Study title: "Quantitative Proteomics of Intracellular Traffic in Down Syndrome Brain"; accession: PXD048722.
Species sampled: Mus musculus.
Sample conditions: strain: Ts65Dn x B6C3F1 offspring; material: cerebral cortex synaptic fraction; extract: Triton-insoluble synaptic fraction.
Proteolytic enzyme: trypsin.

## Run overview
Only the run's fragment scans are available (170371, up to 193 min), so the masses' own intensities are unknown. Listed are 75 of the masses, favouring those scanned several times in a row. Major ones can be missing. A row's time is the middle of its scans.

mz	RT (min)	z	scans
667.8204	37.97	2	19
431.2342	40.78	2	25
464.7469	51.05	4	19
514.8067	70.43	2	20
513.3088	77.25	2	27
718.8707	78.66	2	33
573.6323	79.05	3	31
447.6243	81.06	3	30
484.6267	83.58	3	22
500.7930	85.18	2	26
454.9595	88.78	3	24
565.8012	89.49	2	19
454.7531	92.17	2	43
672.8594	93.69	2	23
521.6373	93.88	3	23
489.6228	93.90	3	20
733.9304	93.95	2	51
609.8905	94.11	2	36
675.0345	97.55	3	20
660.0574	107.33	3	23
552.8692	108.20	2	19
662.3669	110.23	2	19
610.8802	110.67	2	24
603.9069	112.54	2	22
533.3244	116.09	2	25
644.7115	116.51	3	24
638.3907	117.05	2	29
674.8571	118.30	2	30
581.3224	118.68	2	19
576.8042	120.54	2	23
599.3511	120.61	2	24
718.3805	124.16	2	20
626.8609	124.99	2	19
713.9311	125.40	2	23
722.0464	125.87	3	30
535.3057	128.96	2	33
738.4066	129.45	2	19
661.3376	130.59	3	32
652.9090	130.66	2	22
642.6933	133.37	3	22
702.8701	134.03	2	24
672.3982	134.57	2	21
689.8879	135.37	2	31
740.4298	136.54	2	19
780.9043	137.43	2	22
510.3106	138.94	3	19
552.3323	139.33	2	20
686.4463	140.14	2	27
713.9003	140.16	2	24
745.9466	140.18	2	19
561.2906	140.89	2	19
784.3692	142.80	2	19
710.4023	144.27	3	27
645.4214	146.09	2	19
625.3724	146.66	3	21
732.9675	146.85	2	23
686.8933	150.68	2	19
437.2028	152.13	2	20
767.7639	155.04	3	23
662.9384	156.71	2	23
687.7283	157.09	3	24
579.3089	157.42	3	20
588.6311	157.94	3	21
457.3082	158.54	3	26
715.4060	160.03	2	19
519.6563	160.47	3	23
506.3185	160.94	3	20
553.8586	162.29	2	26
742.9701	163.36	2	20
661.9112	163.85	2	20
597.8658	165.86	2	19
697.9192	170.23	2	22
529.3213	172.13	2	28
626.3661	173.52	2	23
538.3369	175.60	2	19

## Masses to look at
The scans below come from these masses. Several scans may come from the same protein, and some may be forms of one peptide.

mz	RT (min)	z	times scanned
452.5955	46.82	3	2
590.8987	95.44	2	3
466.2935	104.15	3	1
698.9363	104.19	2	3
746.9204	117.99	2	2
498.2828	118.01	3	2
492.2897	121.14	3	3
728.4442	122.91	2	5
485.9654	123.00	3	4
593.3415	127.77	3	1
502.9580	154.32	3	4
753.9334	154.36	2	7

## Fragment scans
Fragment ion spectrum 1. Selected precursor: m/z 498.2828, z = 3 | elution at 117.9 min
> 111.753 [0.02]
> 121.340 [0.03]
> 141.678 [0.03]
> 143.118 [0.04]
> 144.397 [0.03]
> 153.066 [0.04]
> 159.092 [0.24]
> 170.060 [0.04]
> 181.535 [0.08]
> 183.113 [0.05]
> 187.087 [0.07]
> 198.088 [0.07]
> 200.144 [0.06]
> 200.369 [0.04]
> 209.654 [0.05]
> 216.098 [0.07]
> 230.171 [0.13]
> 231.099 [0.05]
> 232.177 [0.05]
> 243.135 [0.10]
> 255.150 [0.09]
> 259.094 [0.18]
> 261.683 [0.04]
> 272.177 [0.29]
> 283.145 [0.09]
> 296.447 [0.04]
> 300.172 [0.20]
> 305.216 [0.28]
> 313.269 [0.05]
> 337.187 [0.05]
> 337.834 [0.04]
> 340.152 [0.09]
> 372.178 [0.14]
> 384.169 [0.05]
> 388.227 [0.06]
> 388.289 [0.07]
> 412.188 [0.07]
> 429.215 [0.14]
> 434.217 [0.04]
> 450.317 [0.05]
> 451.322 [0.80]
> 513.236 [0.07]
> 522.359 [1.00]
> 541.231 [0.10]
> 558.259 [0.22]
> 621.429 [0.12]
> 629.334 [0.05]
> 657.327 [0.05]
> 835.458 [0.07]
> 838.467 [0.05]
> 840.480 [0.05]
Putative IDs:
1) WLEEVSQVAK(tmtpro) - 99%
From: Numb-like protein (Numbl, O08919)
Peak labels: 159.09 -> immonium W, 198.09 -> internal-SQ-H2O, 216.10 -> internal-SQ, 231.10 -> internal-EE-CO, 243.14 -> internal-LE, 259.09 -> internal-EE, 261.68 -> y2^2+, 272.18 -> a2, 300.17 -> b2, 305.22 -> tag ion, 372.18 -> internal-LEE, 429.22 -> b3, 451.32 -> y1, 522.36 -> y2, 558.26 -> b4, 621.43 -> y3, 629.33 -> a5, 657.33 -> b5

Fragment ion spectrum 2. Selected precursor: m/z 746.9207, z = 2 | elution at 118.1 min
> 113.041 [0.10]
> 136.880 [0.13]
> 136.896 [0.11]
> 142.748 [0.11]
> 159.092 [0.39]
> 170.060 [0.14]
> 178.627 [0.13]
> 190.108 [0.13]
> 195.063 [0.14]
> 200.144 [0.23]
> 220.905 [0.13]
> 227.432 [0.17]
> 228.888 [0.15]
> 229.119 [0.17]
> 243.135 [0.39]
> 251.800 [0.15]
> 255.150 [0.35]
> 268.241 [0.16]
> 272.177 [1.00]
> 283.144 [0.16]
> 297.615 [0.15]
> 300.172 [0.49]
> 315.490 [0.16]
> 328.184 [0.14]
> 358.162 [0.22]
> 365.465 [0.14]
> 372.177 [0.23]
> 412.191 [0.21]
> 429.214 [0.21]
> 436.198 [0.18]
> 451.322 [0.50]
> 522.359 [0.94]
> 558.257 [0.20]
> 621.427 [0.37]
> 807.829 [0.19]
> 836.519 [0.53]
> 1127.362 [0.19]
The same neutral mass as scan 1, at another charge and at about the same time. Recurring here: that scan's b2, b3, b4, y1, y2 and y3.
Putative IDs:
1) WLEEVSQVAK(tmtpro) - 99%
From: Numb-like protein (Numbl, O08919)
Peak labels: 159.09 -> immonium W, 229.12 -> internal-EV, 243.14 -> internal-LE, 272.18 -> a2, 300.17 -> b2, 358.16 -> internal-EEV, 372.18 -> internal-LEE, 429.21 -> b3, 451.32 -> y1, 522.36 -> y2, 558.26 -> b4, 621.43 -> y3, 836.52 -> y5

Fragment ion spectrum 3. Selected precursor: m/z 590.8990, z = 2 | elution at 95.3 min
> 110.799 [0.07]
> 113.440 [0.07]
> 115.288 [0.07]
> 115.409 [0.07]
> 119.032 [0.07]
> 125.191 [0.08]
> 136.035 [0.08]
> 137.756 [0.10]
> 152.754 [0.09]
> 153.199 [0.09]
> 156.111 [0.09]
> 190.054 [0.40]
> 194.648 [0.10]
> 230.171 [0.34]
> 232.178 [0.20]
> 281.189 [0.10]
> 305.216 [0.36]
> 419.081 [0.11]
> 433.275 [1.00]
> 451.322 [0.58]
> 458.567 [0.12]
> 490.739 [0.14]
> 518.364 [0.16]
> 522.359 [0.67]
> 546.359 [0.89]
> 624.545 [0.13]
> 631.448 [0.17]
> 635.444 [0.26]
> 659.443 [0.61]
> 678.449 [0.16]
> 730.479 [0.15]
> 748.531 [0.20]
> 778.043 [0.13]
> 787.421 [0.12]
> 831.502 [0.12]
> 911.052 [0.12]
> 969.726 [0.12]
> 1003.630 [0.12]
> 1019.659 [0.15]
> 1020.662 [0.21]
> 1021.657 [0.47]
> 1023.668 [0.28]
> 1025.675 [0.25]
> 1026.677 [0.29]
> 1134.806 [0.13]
Putative IDs: unidentified

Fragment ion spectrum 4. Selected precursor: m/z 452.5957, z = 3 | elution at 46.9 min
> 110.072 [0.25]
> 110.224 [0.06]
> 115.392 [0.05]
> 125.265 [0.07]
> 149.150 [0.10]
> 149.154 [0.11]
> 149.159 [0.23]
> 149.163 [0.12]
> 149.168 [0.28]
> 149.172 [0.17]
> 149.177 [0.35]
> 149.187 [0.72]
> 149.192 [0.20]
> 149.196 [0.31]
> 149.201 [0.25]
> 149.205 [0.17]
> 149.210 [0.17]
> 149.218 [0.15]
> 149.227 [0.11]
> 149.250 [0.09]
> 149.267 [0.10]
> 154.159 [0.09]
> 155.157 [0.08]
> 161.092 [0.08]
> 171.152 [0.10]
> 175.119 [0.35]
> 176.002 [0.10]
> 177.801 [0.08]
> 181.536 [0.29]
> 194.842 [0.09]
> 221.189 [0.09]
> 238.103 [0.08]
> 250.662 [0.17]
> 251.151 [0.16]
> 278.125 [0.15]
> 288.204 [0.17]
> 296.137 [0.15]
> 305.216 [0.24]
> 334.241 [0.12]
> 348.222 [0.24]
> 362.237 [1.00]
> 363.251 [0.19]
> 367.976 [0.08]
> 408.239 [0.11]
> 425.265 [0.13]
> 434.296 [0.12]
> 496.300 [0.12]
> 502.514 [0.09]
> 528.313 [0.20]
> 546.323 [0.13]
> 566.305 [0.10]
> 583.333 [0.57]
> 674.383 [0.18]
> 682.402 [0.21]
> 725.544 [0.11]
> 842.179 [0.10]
Putative IDs:
1) (tmtpro)-GPSQVSAHLR - 99%
From: Rho GTPase-activating protein 33 (Arhgap33, Q80YF9)
Peak labels: 110.07 -> immonium H, 175.12 -> y1, 278.13 -> internal-SAH-H2O, 288.20 -> y2, 296.14 -> internal-SAH, 305.22 -> tag ion, 334.24 -> a1, 362.24 -> b1, 408.24 -> y3-NH3, 425.27 -> y3, 496.30 -> y4, 528.31 -> b3-H2O, 546.32 -> b3, 566.31 -> y5-NH3, 583.33 -> y5, 674.38 -> b4, 682.40 -> y6

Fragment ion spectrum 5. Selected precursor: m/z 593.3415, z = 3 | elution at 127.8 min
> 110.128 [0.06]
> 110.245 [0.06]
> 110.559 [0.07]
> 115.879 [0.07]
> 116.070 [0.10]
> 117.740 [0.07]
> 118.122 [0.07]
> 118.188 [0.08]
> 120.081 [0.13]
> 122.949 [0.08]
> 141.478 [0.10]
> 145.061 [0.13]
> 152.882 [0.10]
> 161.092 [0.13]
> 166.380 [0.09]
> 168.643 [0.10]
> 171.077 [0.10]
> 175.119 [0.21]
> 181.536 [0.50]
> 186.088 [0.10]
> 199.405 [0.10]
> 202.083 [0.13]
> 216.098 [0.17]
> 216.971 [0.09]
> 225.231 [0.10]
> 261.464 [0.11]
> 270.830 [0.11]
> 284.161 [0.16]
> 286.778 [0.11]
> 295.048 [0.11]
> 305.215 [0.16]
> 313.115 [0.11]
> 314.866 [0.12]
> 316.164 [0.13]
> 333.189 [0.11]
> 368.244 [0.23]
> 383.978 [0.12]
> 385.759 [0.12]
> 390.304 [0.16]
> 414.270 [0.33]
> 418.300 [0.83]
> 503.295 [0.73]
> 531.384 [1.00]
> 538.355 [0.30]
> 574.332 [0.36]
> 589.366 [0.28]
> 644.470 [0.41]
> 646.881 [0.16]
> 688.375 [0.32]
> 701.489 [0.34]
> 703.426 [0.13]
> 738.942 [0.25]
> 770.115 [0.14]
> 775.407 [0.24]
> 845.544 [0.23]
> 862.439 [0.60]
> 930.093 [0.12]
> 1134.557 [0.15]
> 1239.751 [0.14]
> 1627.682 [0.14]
Putative IDs:
1) (tmtpro)-ILLGSGASSNAGLTGR - 99%
From: Tripartite motif-containing protein 46 (Trim46, Q7TNM2)
Peak labels: 145.06 -> internal-GS, 175.12 -> y1, 186.09 -> internal-NA, 202.08 -> internal-SN, 216.10 -> internal-SGA, 305.22 -> tag ion, 316.16 -> y3-NH3, 333.19 -> y3, 390.30 -> a1, 418.30 -> b1, 503.30 -> y5, 531.38 -> b2, 574.33 -> y6, 644.47 -> b3, 688.38 -> y7, 701.49 -> b4, 775.41 -> y8, 845.54 -> b6, 862.44 -> y9, 1134.56 -> y13

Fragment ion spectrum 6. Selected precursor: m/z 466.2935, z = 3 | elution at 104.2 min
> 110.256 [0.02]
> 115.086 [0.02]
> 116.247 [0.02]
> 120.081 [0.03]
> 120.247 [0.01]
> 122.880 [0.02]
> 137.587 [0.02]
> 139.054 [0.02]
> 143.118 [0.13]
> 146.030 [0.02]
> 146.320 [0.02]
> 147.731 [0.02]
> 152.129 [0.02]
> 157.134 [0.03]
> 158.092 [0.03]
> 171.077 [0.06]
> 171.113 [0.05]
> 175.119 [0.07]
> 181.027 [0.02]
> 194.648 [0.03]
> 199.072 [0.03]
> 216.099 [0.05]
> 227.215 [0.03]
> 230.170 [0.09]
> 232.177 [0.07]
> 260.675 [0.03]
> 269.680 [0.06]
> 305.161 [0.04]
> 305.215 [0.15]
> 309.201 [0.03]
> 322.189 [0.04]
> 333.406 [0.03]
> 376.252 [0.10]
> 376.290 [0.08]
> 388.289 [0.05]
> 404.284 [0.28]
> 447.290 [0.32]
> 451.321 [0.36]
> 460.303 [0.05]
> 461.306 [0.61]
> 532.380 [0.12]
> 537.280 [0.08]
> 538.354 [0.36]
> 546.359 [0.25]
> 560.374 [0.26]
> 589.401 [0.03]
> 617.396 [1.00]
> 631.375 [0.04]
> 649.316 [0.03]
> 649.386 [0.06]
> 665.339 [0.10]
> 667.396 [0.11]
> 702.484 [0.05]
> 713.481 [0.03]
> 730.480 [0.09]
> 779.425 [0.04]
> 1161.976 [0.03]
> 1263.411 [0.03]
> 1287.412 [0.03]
Putative IDs:
1) (tmtpro)-VGVGLESK(tmtpro) - 99%
From: Tripartite motif-containing protein 46 (Trim46, Q7TNM2)
Peak labels: 143.12 -> internal-GL-CO, 171.11 -> internal-GL, 260.68 -> y2-H2O^2+, 269.68 -> y2^2+, 305.22 -> tag ion, 376.29 -> a1, 404.28 -> b1, 451.32 -> y1, 461.31 -> b2, 532.38 -> a3, 538.35 -> y2, 560.37 -> b3, 589.40 -> a4, 617.40 -> b4, 649.39 -> y3-H2O, 667.40 -> y3, 702.48 -> a5, 730.48 -> b5

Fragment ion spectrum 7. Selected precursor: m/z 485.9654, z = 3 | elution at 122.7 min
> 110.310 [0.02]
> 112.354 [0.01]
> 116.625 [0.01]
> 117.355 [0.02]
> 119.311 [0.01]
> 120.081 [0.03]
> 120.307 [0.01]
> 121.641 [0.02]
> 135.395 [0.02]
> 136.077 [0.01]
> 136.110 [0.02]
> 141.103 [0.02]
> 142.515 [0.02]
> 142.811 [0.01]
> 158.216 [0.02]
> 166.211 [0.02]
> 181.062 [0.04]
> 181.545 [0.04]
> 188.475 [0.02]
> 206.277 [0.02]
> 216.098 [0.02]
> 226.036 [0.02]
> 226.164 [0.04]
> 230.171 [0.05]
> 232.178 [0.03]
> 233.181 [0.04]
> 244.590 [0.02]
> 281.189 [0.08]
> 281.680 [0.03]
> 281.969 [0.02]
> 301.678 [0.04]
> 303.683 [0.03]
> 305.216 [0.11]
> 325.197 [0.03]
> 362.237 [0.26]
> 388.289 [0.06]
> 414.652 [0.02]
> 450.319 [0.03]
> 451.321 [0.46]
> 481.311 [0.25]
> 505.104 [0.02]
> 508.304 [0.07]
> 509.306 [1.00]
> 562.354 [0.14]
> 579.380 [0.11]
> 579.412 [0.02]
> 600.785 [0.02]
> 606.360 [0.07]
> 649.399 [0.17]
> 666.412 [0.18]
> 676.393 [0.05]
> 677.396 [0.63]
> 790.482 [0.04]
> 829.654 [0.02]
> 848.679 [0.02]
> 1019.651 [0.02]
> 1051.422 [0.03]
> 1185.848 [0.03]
Putative IDs:
1) (tmtpro)-GFPALSQK(tmtpro) - 99%
From: Numb-like protein (Numbl, O08919) (or a close relative)
Peak labels: 120.08 -> immonium F, 216.10 -> internal-SQ, 226.16 -> y1^2+, 281.68 -> y2-NH3^2+, 305.22 -> tag ion, 325.20 -> y3-NH3^2+, 362.24 -> b1, 451.32 -> y1, 481.31 -> a2, 509.31 -> b2, 562.35 -> y2-NH3, 579.38 -> y2, 606.36 -> b3, 649.40 -> a4, 666.41 -> y3, 677.40 -> b4, 790.48 -> b5

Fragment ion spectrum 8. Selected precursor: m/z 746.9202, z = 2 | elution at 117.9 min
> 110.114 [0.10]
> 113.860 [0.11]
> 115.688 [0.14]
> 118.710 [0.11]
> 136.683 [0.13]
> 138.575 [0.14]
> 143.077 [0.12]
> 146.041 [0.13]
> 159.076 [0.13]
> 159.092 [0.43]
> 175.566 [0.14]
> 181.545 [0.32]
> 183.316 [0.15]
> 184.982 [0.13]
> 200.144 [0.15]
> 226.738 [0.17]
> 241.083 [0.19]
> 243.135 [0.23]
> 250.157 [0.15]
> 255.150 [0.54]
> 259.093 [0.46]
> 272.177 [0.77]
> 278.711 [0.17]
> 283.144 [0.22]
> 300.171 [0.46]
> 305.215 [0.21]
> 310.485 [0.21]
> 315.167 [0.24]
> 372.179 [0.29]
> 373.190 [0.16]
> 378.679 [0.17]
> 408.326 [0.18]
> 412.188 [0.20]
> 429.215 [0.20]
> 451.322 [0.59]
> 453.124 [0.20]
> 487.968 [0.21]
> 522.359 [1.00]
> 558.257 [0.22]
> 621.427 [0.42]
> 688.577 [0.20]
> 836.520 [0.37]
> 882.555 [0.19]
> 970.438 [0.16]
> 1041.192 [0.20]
Same neutral mass as scan 1, in a different charge state and at about the same time. Recurring here: that scan's b2, b3, b4, y1, y2 and y3.
Putative IDs:
1) WLEEVSQVAK(tmtpro) - 99%
From: Numb-like protein (Numbl, O08919)
Peak labels: 159.09 -> immonium W, 272.18 -> a2, 300.17 -> b2, 305.22 -> tag ion, 315.17 -> internal-VSQ, 372.18 -> internal-LEE, 429.22 -> b3, 451.32 -> y1, 522.36 -> y2, 558.26 -> b4, 621.43 -> y3, 836.52 -> y5

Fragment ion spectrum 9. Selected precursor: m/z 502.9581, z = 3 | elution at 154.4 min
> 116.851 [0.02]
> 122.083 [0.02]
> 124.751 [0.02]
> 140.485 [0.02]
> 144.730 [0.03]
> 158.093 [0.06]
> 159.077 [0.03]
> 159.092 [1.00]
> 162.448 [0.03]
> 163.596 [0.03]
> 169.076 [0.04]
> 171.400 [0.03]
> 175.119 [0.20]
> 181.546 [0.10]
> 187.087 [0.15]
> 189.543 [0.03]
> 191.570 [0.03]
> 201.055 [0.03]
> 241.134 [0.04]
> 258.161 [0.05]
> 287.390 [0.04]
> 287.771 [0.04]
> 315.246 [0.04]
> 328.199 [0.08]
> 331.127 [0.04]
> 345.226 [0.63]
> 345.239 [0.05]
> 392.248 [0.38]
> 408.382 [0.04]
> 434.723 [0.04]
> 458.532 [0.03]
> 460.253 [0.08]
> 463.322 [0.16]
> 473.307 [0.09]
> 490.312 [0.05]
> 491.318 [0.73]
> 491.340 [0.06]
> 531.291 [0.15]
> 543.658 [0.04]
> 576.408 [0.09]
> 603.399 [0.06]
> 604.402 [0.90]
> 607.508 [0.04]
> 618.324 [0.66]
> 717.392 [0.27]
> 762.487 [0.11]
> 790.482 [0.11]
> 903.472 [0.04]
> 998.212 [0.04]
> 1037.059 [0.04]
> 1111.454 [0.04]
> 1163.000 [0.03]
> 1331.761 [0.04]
Putative IDs:
1) (tmtpro)-SVLWVSADGLR - 99%
From: Numb-like protein (Numbl, O08919)
Peak labels: 158.09 -> y1-NH3, 159.08 -> internal-SA, 159.09 -> immonium W, 175.12 -> y1, 328.20 -> y3-NH3, 331.13 -> internal-SADG, 345.23 -> y3, 392.25 -> b1, 460.25 -> y4, 463.32 -> a2, 473.31 -> b2-H2O, 491.32 -> b2, 531.29 -> y5, 576.41 -> a3, 604.40 -> b3, 618.32 -> y6, 717.39 -> y7, 762.49 -> a4, 790.48 -> b4, 903.47 -> y8

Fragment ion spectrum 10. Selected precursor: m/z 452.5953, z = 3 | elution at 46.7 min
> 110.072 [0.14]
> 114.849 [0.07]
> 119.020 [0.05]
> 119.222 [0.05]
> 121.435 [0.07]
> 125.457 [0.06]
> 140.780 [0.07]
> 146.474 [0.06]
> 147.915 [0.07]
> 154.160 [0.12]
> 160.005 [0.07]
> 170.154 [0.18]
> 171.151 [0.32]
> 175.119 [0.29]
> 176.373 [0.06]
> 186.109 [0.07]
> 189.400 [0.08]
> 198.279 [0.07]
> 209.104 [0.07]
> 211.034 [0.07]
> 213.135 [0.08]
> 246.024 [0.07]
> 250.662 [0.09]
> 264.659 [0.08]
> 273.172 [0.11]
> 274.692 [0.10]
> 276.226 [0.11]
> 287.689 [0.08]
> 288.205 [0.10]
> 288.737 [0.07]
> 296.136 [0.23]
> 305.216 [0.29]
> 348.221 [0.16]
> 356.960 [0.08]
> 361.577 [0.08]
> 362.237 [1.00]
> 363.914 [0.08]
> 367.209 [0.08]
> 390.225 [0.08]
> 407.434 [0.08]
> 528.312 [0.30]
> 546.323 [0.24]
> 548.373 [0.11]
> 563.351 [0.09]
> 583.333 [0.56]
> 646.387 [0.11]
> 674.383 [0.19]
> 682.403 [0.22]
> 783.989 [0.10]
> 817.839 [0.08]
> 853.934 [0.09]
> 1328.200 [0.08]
The same precursor as scan 4 and at about the same time. Shared peaks include scan 4's b1, b3, b4, y1, y2, y5 and y6.
Putative IDs:
1) (tmtpro)-GPSQVSAHLR - 99%
From: Rho GTPase-activating protein 33 (Arhgap33, Q80YF9)
Peak labels: 110.07 -> immonium H, 175.12 -> y1, 209.10 -> internal-AH, 213.14 -> y3^2+, 288.21 -> y2, 296.14 -> internal-SAH, 305.22 -> tag ion, 362.24 -> b1, 528.31 -> b3-H2O, 546.32 -> b3, 583.33 -> y5, 646.39 -> a4, 674.38 -> b4, 682.40 -> y6

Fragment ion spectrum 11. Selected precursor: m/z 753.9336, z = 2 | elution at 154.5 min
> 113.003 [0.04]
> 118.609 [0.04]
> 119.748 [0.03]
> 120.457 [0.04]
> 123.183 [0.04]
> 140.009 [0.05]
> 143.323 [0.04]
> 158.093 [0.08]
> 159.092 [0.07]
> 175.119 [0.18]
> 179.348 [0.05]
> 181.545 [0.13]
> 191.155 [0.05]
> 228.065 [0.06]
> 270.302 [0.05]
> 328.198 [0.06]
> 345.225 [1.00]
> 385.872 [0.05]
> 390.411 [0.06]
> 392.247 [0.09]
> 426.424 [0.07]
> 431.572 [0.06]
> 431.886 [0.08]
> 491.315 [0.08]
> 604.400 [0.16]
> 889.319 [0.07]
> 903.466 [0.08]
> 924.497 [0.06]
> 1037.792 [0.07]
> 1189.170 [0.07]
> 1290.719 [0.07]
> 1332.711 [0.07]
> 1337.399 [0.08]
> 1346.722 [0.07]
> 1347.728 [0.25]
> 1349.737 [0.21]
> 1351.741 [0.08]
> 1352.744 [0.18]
The same neutral mass as scan 9, in a different charge state and at about the same time. The peaks in common include scan 9's b1, b2, b3, y1, y3 and y8.
Putative IDs:
1) (tmtpro)-SVLWVSADGLR - 99%
From: Numb-like protein (Numbl, O08919)
Peak labels: 158.09 -> y1-NH3, 159.09 -> immonium W, 175.12 -> y1, 328.20 -> y3-NH3, 345.23 -> y3, 392.25 -> b1, 491.32 -> b2, 604.40 -> b3, 903.47 -> y8

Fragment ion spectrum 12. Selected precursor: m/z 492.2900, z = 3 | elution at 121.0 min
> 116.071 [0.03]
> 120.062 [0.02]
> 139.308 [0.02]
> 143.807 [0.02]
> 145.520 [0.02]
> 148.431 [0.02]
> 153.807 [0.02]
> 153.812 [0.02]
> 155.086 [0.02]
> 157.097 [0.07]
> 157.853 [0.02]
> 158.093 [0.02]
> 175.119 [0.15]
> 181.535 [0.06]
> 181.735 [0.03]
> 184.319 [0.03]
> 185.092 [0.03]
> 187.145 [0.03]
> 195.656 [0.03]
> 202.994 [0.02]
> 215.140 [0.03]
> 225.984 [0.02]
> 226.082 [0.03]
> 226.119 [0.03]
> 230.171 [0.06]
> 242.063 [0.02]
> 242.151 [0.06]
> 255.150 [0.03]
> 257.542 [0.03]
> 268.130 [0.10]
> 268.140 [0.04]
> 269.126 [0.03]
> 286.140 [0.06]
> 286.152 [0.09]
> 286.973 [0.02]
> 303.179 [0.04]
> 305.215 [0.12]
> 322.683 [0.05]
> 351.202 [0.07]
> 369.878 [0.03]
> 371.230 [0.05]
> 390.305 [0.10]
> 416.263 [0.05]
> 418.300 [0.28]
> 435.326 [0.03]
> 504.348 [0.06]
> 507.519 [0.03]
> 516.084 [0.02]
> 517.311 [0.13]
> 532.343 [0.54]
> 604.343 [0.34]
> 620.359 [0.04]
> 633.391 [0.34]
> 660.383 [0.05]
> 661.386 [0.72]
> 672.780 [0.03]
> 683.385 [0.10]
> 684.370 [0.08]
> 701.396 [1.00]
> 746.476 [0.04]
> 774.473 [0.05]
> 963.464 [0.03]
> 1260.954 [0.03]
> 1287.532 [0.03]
Putative IDs:
1) (tmtpro)-LNELPSTLQR - 99%
From: Numb-like protein (Numbl, O08919)
Peak labels: 157.10 -> internal-PS-CO, 158.09 -> y1-NH3, 175.12 -> y1, 185.09 -> internal-PS, 187.15 -> internal-TL-CO, 215.14 -> internal-TL, 242.15 -> internal-LQ, 268.13 -> internal-PST-H2O, 286.14 -> internal-PST, 286.15 -> y2-NH3, 303.18 -> y2, 305.22 -> tag ion, 351.20 -> y6^2+, 390.31 -> a1, 416.26 -> y3, 418.30 -> b1, 504.35 -> a2, 517.31 -> y4, 532.34 -> b2, 604.34 -> y5, 633.39 -> a3, 661.39 -> b3, 683.39 -> y6-H2O, 684.37 -> y6-NH3, 701.40 -> y6, 746.48 -> a4, 774.47 -> b4

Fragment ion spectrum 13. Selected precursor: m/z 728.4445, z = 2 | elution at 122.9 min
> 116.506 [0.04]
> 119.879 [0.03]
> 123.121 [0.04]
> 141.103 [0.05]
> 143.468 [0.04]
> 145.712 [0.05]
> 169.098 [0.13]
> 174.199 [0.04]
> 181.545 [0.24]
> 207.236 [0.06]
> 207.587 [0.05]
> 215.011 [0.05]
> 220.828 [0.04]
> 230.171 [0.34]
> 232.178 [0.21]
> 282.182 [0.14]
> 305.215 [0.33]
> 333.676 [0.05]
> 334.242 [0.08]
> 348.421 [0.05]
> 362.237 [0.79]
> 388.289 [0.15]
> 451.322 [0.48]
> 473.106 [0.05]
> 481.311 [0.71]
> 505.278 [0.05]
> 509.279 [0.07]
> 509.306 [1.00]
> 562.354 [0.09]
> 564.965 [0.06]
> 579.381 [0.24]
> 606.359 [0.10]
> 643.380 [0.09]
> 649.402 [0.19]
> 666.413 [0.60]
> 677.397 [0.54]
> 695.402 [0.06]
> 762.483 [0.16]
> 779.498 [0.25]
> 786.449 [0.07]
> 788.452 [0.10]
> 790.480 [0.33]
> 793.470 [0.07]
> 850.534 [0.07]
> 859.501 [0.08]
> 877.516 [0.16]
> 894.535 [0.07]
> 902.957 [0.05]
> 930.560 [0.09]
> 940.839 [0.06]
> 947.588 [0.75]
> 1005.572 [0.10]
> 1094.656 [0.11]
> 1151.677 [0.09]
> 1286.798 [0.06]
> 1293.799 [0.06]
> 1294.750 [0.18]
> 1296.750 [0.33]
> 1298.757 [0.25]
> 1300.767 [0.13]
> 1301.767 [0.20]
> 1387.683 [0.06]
Same neutral mass as scan 7, at another charge and at about the same time. Recurring here: scan 7's b1, b2, b3, b4, b5, y1, y2 and y3.
Putative IDs:
1) (tmtpro)-GFPALSQK(tmtpro) - 99%
From: Numb-like protein (Numbl, O08919) (or a close relative)
Peak labels: 141.10 -> internal-PA-CO, 169.10 -> internal-PA, 282.18 -> internal-PAL, 305.22 -> tag ion, 334.24 -> a1, 362.24 -> b1, 451.32 -> y1, 481.31 -> a2, 509.31 -> b2, 562.35 -> y2-NH3, 579.38 -> y2, 606.36 -> b3, 649.40 -> a4, 666.41 -> y3, 677.40 -> b4, 762.48 -> a5, 779.50 -> y4, 790.48 -> b5, 850.53 -> y5, 859.50 -> b6-H2O, 877.52 -> b6, 930.56 -> y6-NH3, 947.59 -> y6, 1005.57 -> b7, 1094.66 -> y7

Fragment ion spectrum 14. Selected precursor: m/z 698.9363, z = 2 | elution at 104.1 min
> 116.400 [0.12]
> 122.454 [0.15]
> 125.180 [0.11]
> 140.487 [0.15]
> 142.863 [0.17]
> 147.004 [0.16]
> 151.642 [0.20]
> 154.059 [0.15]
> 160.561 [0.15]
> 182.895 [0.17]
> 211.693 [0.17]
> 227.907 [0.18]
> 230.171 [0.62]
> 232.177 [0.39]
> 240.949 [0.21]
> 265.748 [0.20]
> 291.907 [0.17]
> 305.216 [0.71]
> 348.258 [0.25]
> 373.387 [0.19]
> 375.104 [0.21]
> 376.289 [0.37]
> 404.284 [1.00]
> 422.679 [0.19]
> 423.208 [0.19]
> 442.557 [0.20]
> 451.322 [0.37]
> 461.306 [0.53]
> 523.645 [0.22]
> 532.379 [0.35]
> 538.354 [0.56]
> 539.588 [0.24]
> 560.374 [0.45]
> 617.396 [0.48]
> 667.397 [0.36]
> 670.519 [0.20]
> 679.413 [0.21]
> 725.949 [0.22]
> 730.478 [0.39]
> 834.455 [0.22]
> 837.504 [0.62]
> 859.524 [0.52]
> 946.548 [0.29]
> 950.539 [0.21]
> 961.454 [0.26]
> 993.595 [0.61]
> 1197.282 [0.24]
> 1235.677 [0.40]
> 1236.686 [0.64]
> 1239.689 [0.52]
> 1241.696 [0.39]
Same neutral mass as scan 6, in a different charge state and at about the same time. Shared peaks include scan 6's b1, b2, b3, b4, b5, y1, y2 and y3.
Putative IDs:
1) (tmtpro)-VGVGLESK(tmtpro) - 99%
From: Tripartite motif-containing protein 46 (Trim46, Q7TNM2)
Peak labels: 305.22 -> tag ion, 376.29 -> a1, 404.28 -> b1, 451.32 -> y1, 461.31 -> b2, 532.38 -> a3, 538.35 -> y2, 560.37 -> b3, 617.40 -> b4, 667.40 -> y3, 730.48 -> b5, 837.50 -> y5, 859.52 -> b6, 946.55 -> b7, 993.60 -> y7

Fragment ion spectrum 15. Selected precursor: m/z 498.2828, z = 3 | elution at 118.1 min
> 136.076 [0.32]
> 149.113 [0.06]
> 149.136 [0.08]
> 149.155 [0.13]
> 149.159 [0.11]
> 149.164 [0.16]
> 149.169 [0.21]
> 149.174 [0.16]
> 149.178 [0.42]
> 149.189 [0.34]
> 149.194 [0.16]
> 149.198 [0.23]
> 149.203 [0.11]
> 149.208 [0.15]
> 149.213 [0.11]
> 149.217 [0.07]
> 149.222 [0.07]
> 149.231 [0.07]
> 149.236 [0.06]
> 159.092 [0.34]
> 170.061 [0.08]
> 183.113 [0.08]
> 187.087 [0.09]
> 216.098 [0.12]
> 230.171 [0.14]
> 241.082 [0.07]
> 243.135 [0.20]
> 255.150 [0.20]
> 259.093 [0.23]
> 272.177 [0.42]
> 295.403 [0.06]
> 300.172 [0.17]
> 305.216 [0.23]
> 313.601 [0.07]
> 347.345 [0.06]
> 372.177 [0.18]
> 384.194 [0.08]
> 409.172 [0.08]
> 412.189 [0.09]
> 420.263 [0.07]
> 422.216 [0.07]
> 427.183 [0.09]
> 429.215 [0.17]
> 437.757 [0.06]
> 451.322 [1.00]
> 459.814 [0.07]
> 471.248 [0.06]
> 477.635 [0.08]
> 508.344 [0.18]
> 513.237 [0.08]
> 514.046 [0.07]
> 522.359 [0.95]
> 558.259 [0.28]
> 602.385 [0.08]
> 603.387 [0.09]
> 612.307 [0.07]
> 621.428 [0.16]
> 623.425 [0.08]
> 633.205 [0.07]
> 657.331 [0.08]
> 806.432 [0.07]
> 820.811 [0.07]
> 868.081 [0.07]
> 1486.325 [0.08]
The same precursor as scan 1 and at about the same time. The peaks in common include scan 1's b2, b3, b4, b5, y1, y2 and y3.
Putative IDs:
1) WLEEVSQVAK(tmtpro) - 99%
From: Numb-like protein (Numbl, O08919)
Peak labels: 159.09 -> immonium W, 272.18 -> a2, 300.17 -> b2, 305.22 -> tag ion, 372.18 -> internal-LEE, 429.22 -> b3, 451.32 -> y1, 471.25 -> internal-LEEV, 522.36 -> y2, 558.26 -> b4, 621.43 -> y3, 657.33 -> b5

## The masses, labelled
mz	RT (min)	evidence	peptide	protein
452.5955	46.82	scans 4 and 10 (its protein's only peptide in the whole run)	(tmtpro)-GPSQVSAHLR	Arhgap33 (rests on one peptide)
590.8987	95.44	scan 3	unlabelled	-
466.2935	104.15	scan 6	(tmtpro)-VGVGLESK(tmtpro)	Trim46
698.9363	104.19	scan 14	(tmtpro)-VGVGLESK(tmtpro)	Trim46
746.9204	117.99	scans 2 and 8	WLEEVSQVAK(tmtpro)	Numbl
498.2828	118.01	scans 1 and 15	WLEEVSQVAK(tmtpro)	Numbl
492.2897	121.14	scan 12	(tmtpro)-LNELPSTLQR	Numbl
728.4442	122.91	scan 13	(tmtpro)-GFPALSQK(tmtpro)	Numbl (or a close relative)
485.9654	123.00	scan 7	(tmtpro)-GFPALSQK(tmtpro)	Numbl (or a close relative)
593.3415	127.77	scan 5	(tmtpro)-ILLGSGASSNAGLTGR	Trim46
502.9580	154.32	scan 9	(tmtpro)-SVLWVSADGLR	Numbl
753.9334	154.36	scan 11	(tmtpro)-SVLWVSADGLR	Numbl

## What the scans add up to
- Scans 1, 2, 7, 8, 9, 11, 12, 13 and 15: 4 peptides of Numb-like protein (Numbl, O08919). These scans cover residues 116-126, 308-315, 327-336 and 416-425 of its 604 residues. 1 of the peptides could also come from a close relative.
- Scans 5, 6 and 14: 2 peptides of Tripartite motif-containing protein 46 (Trim46, Q7TNM2). These scans cover residues 607-614 and 661-676 of its 759 residues.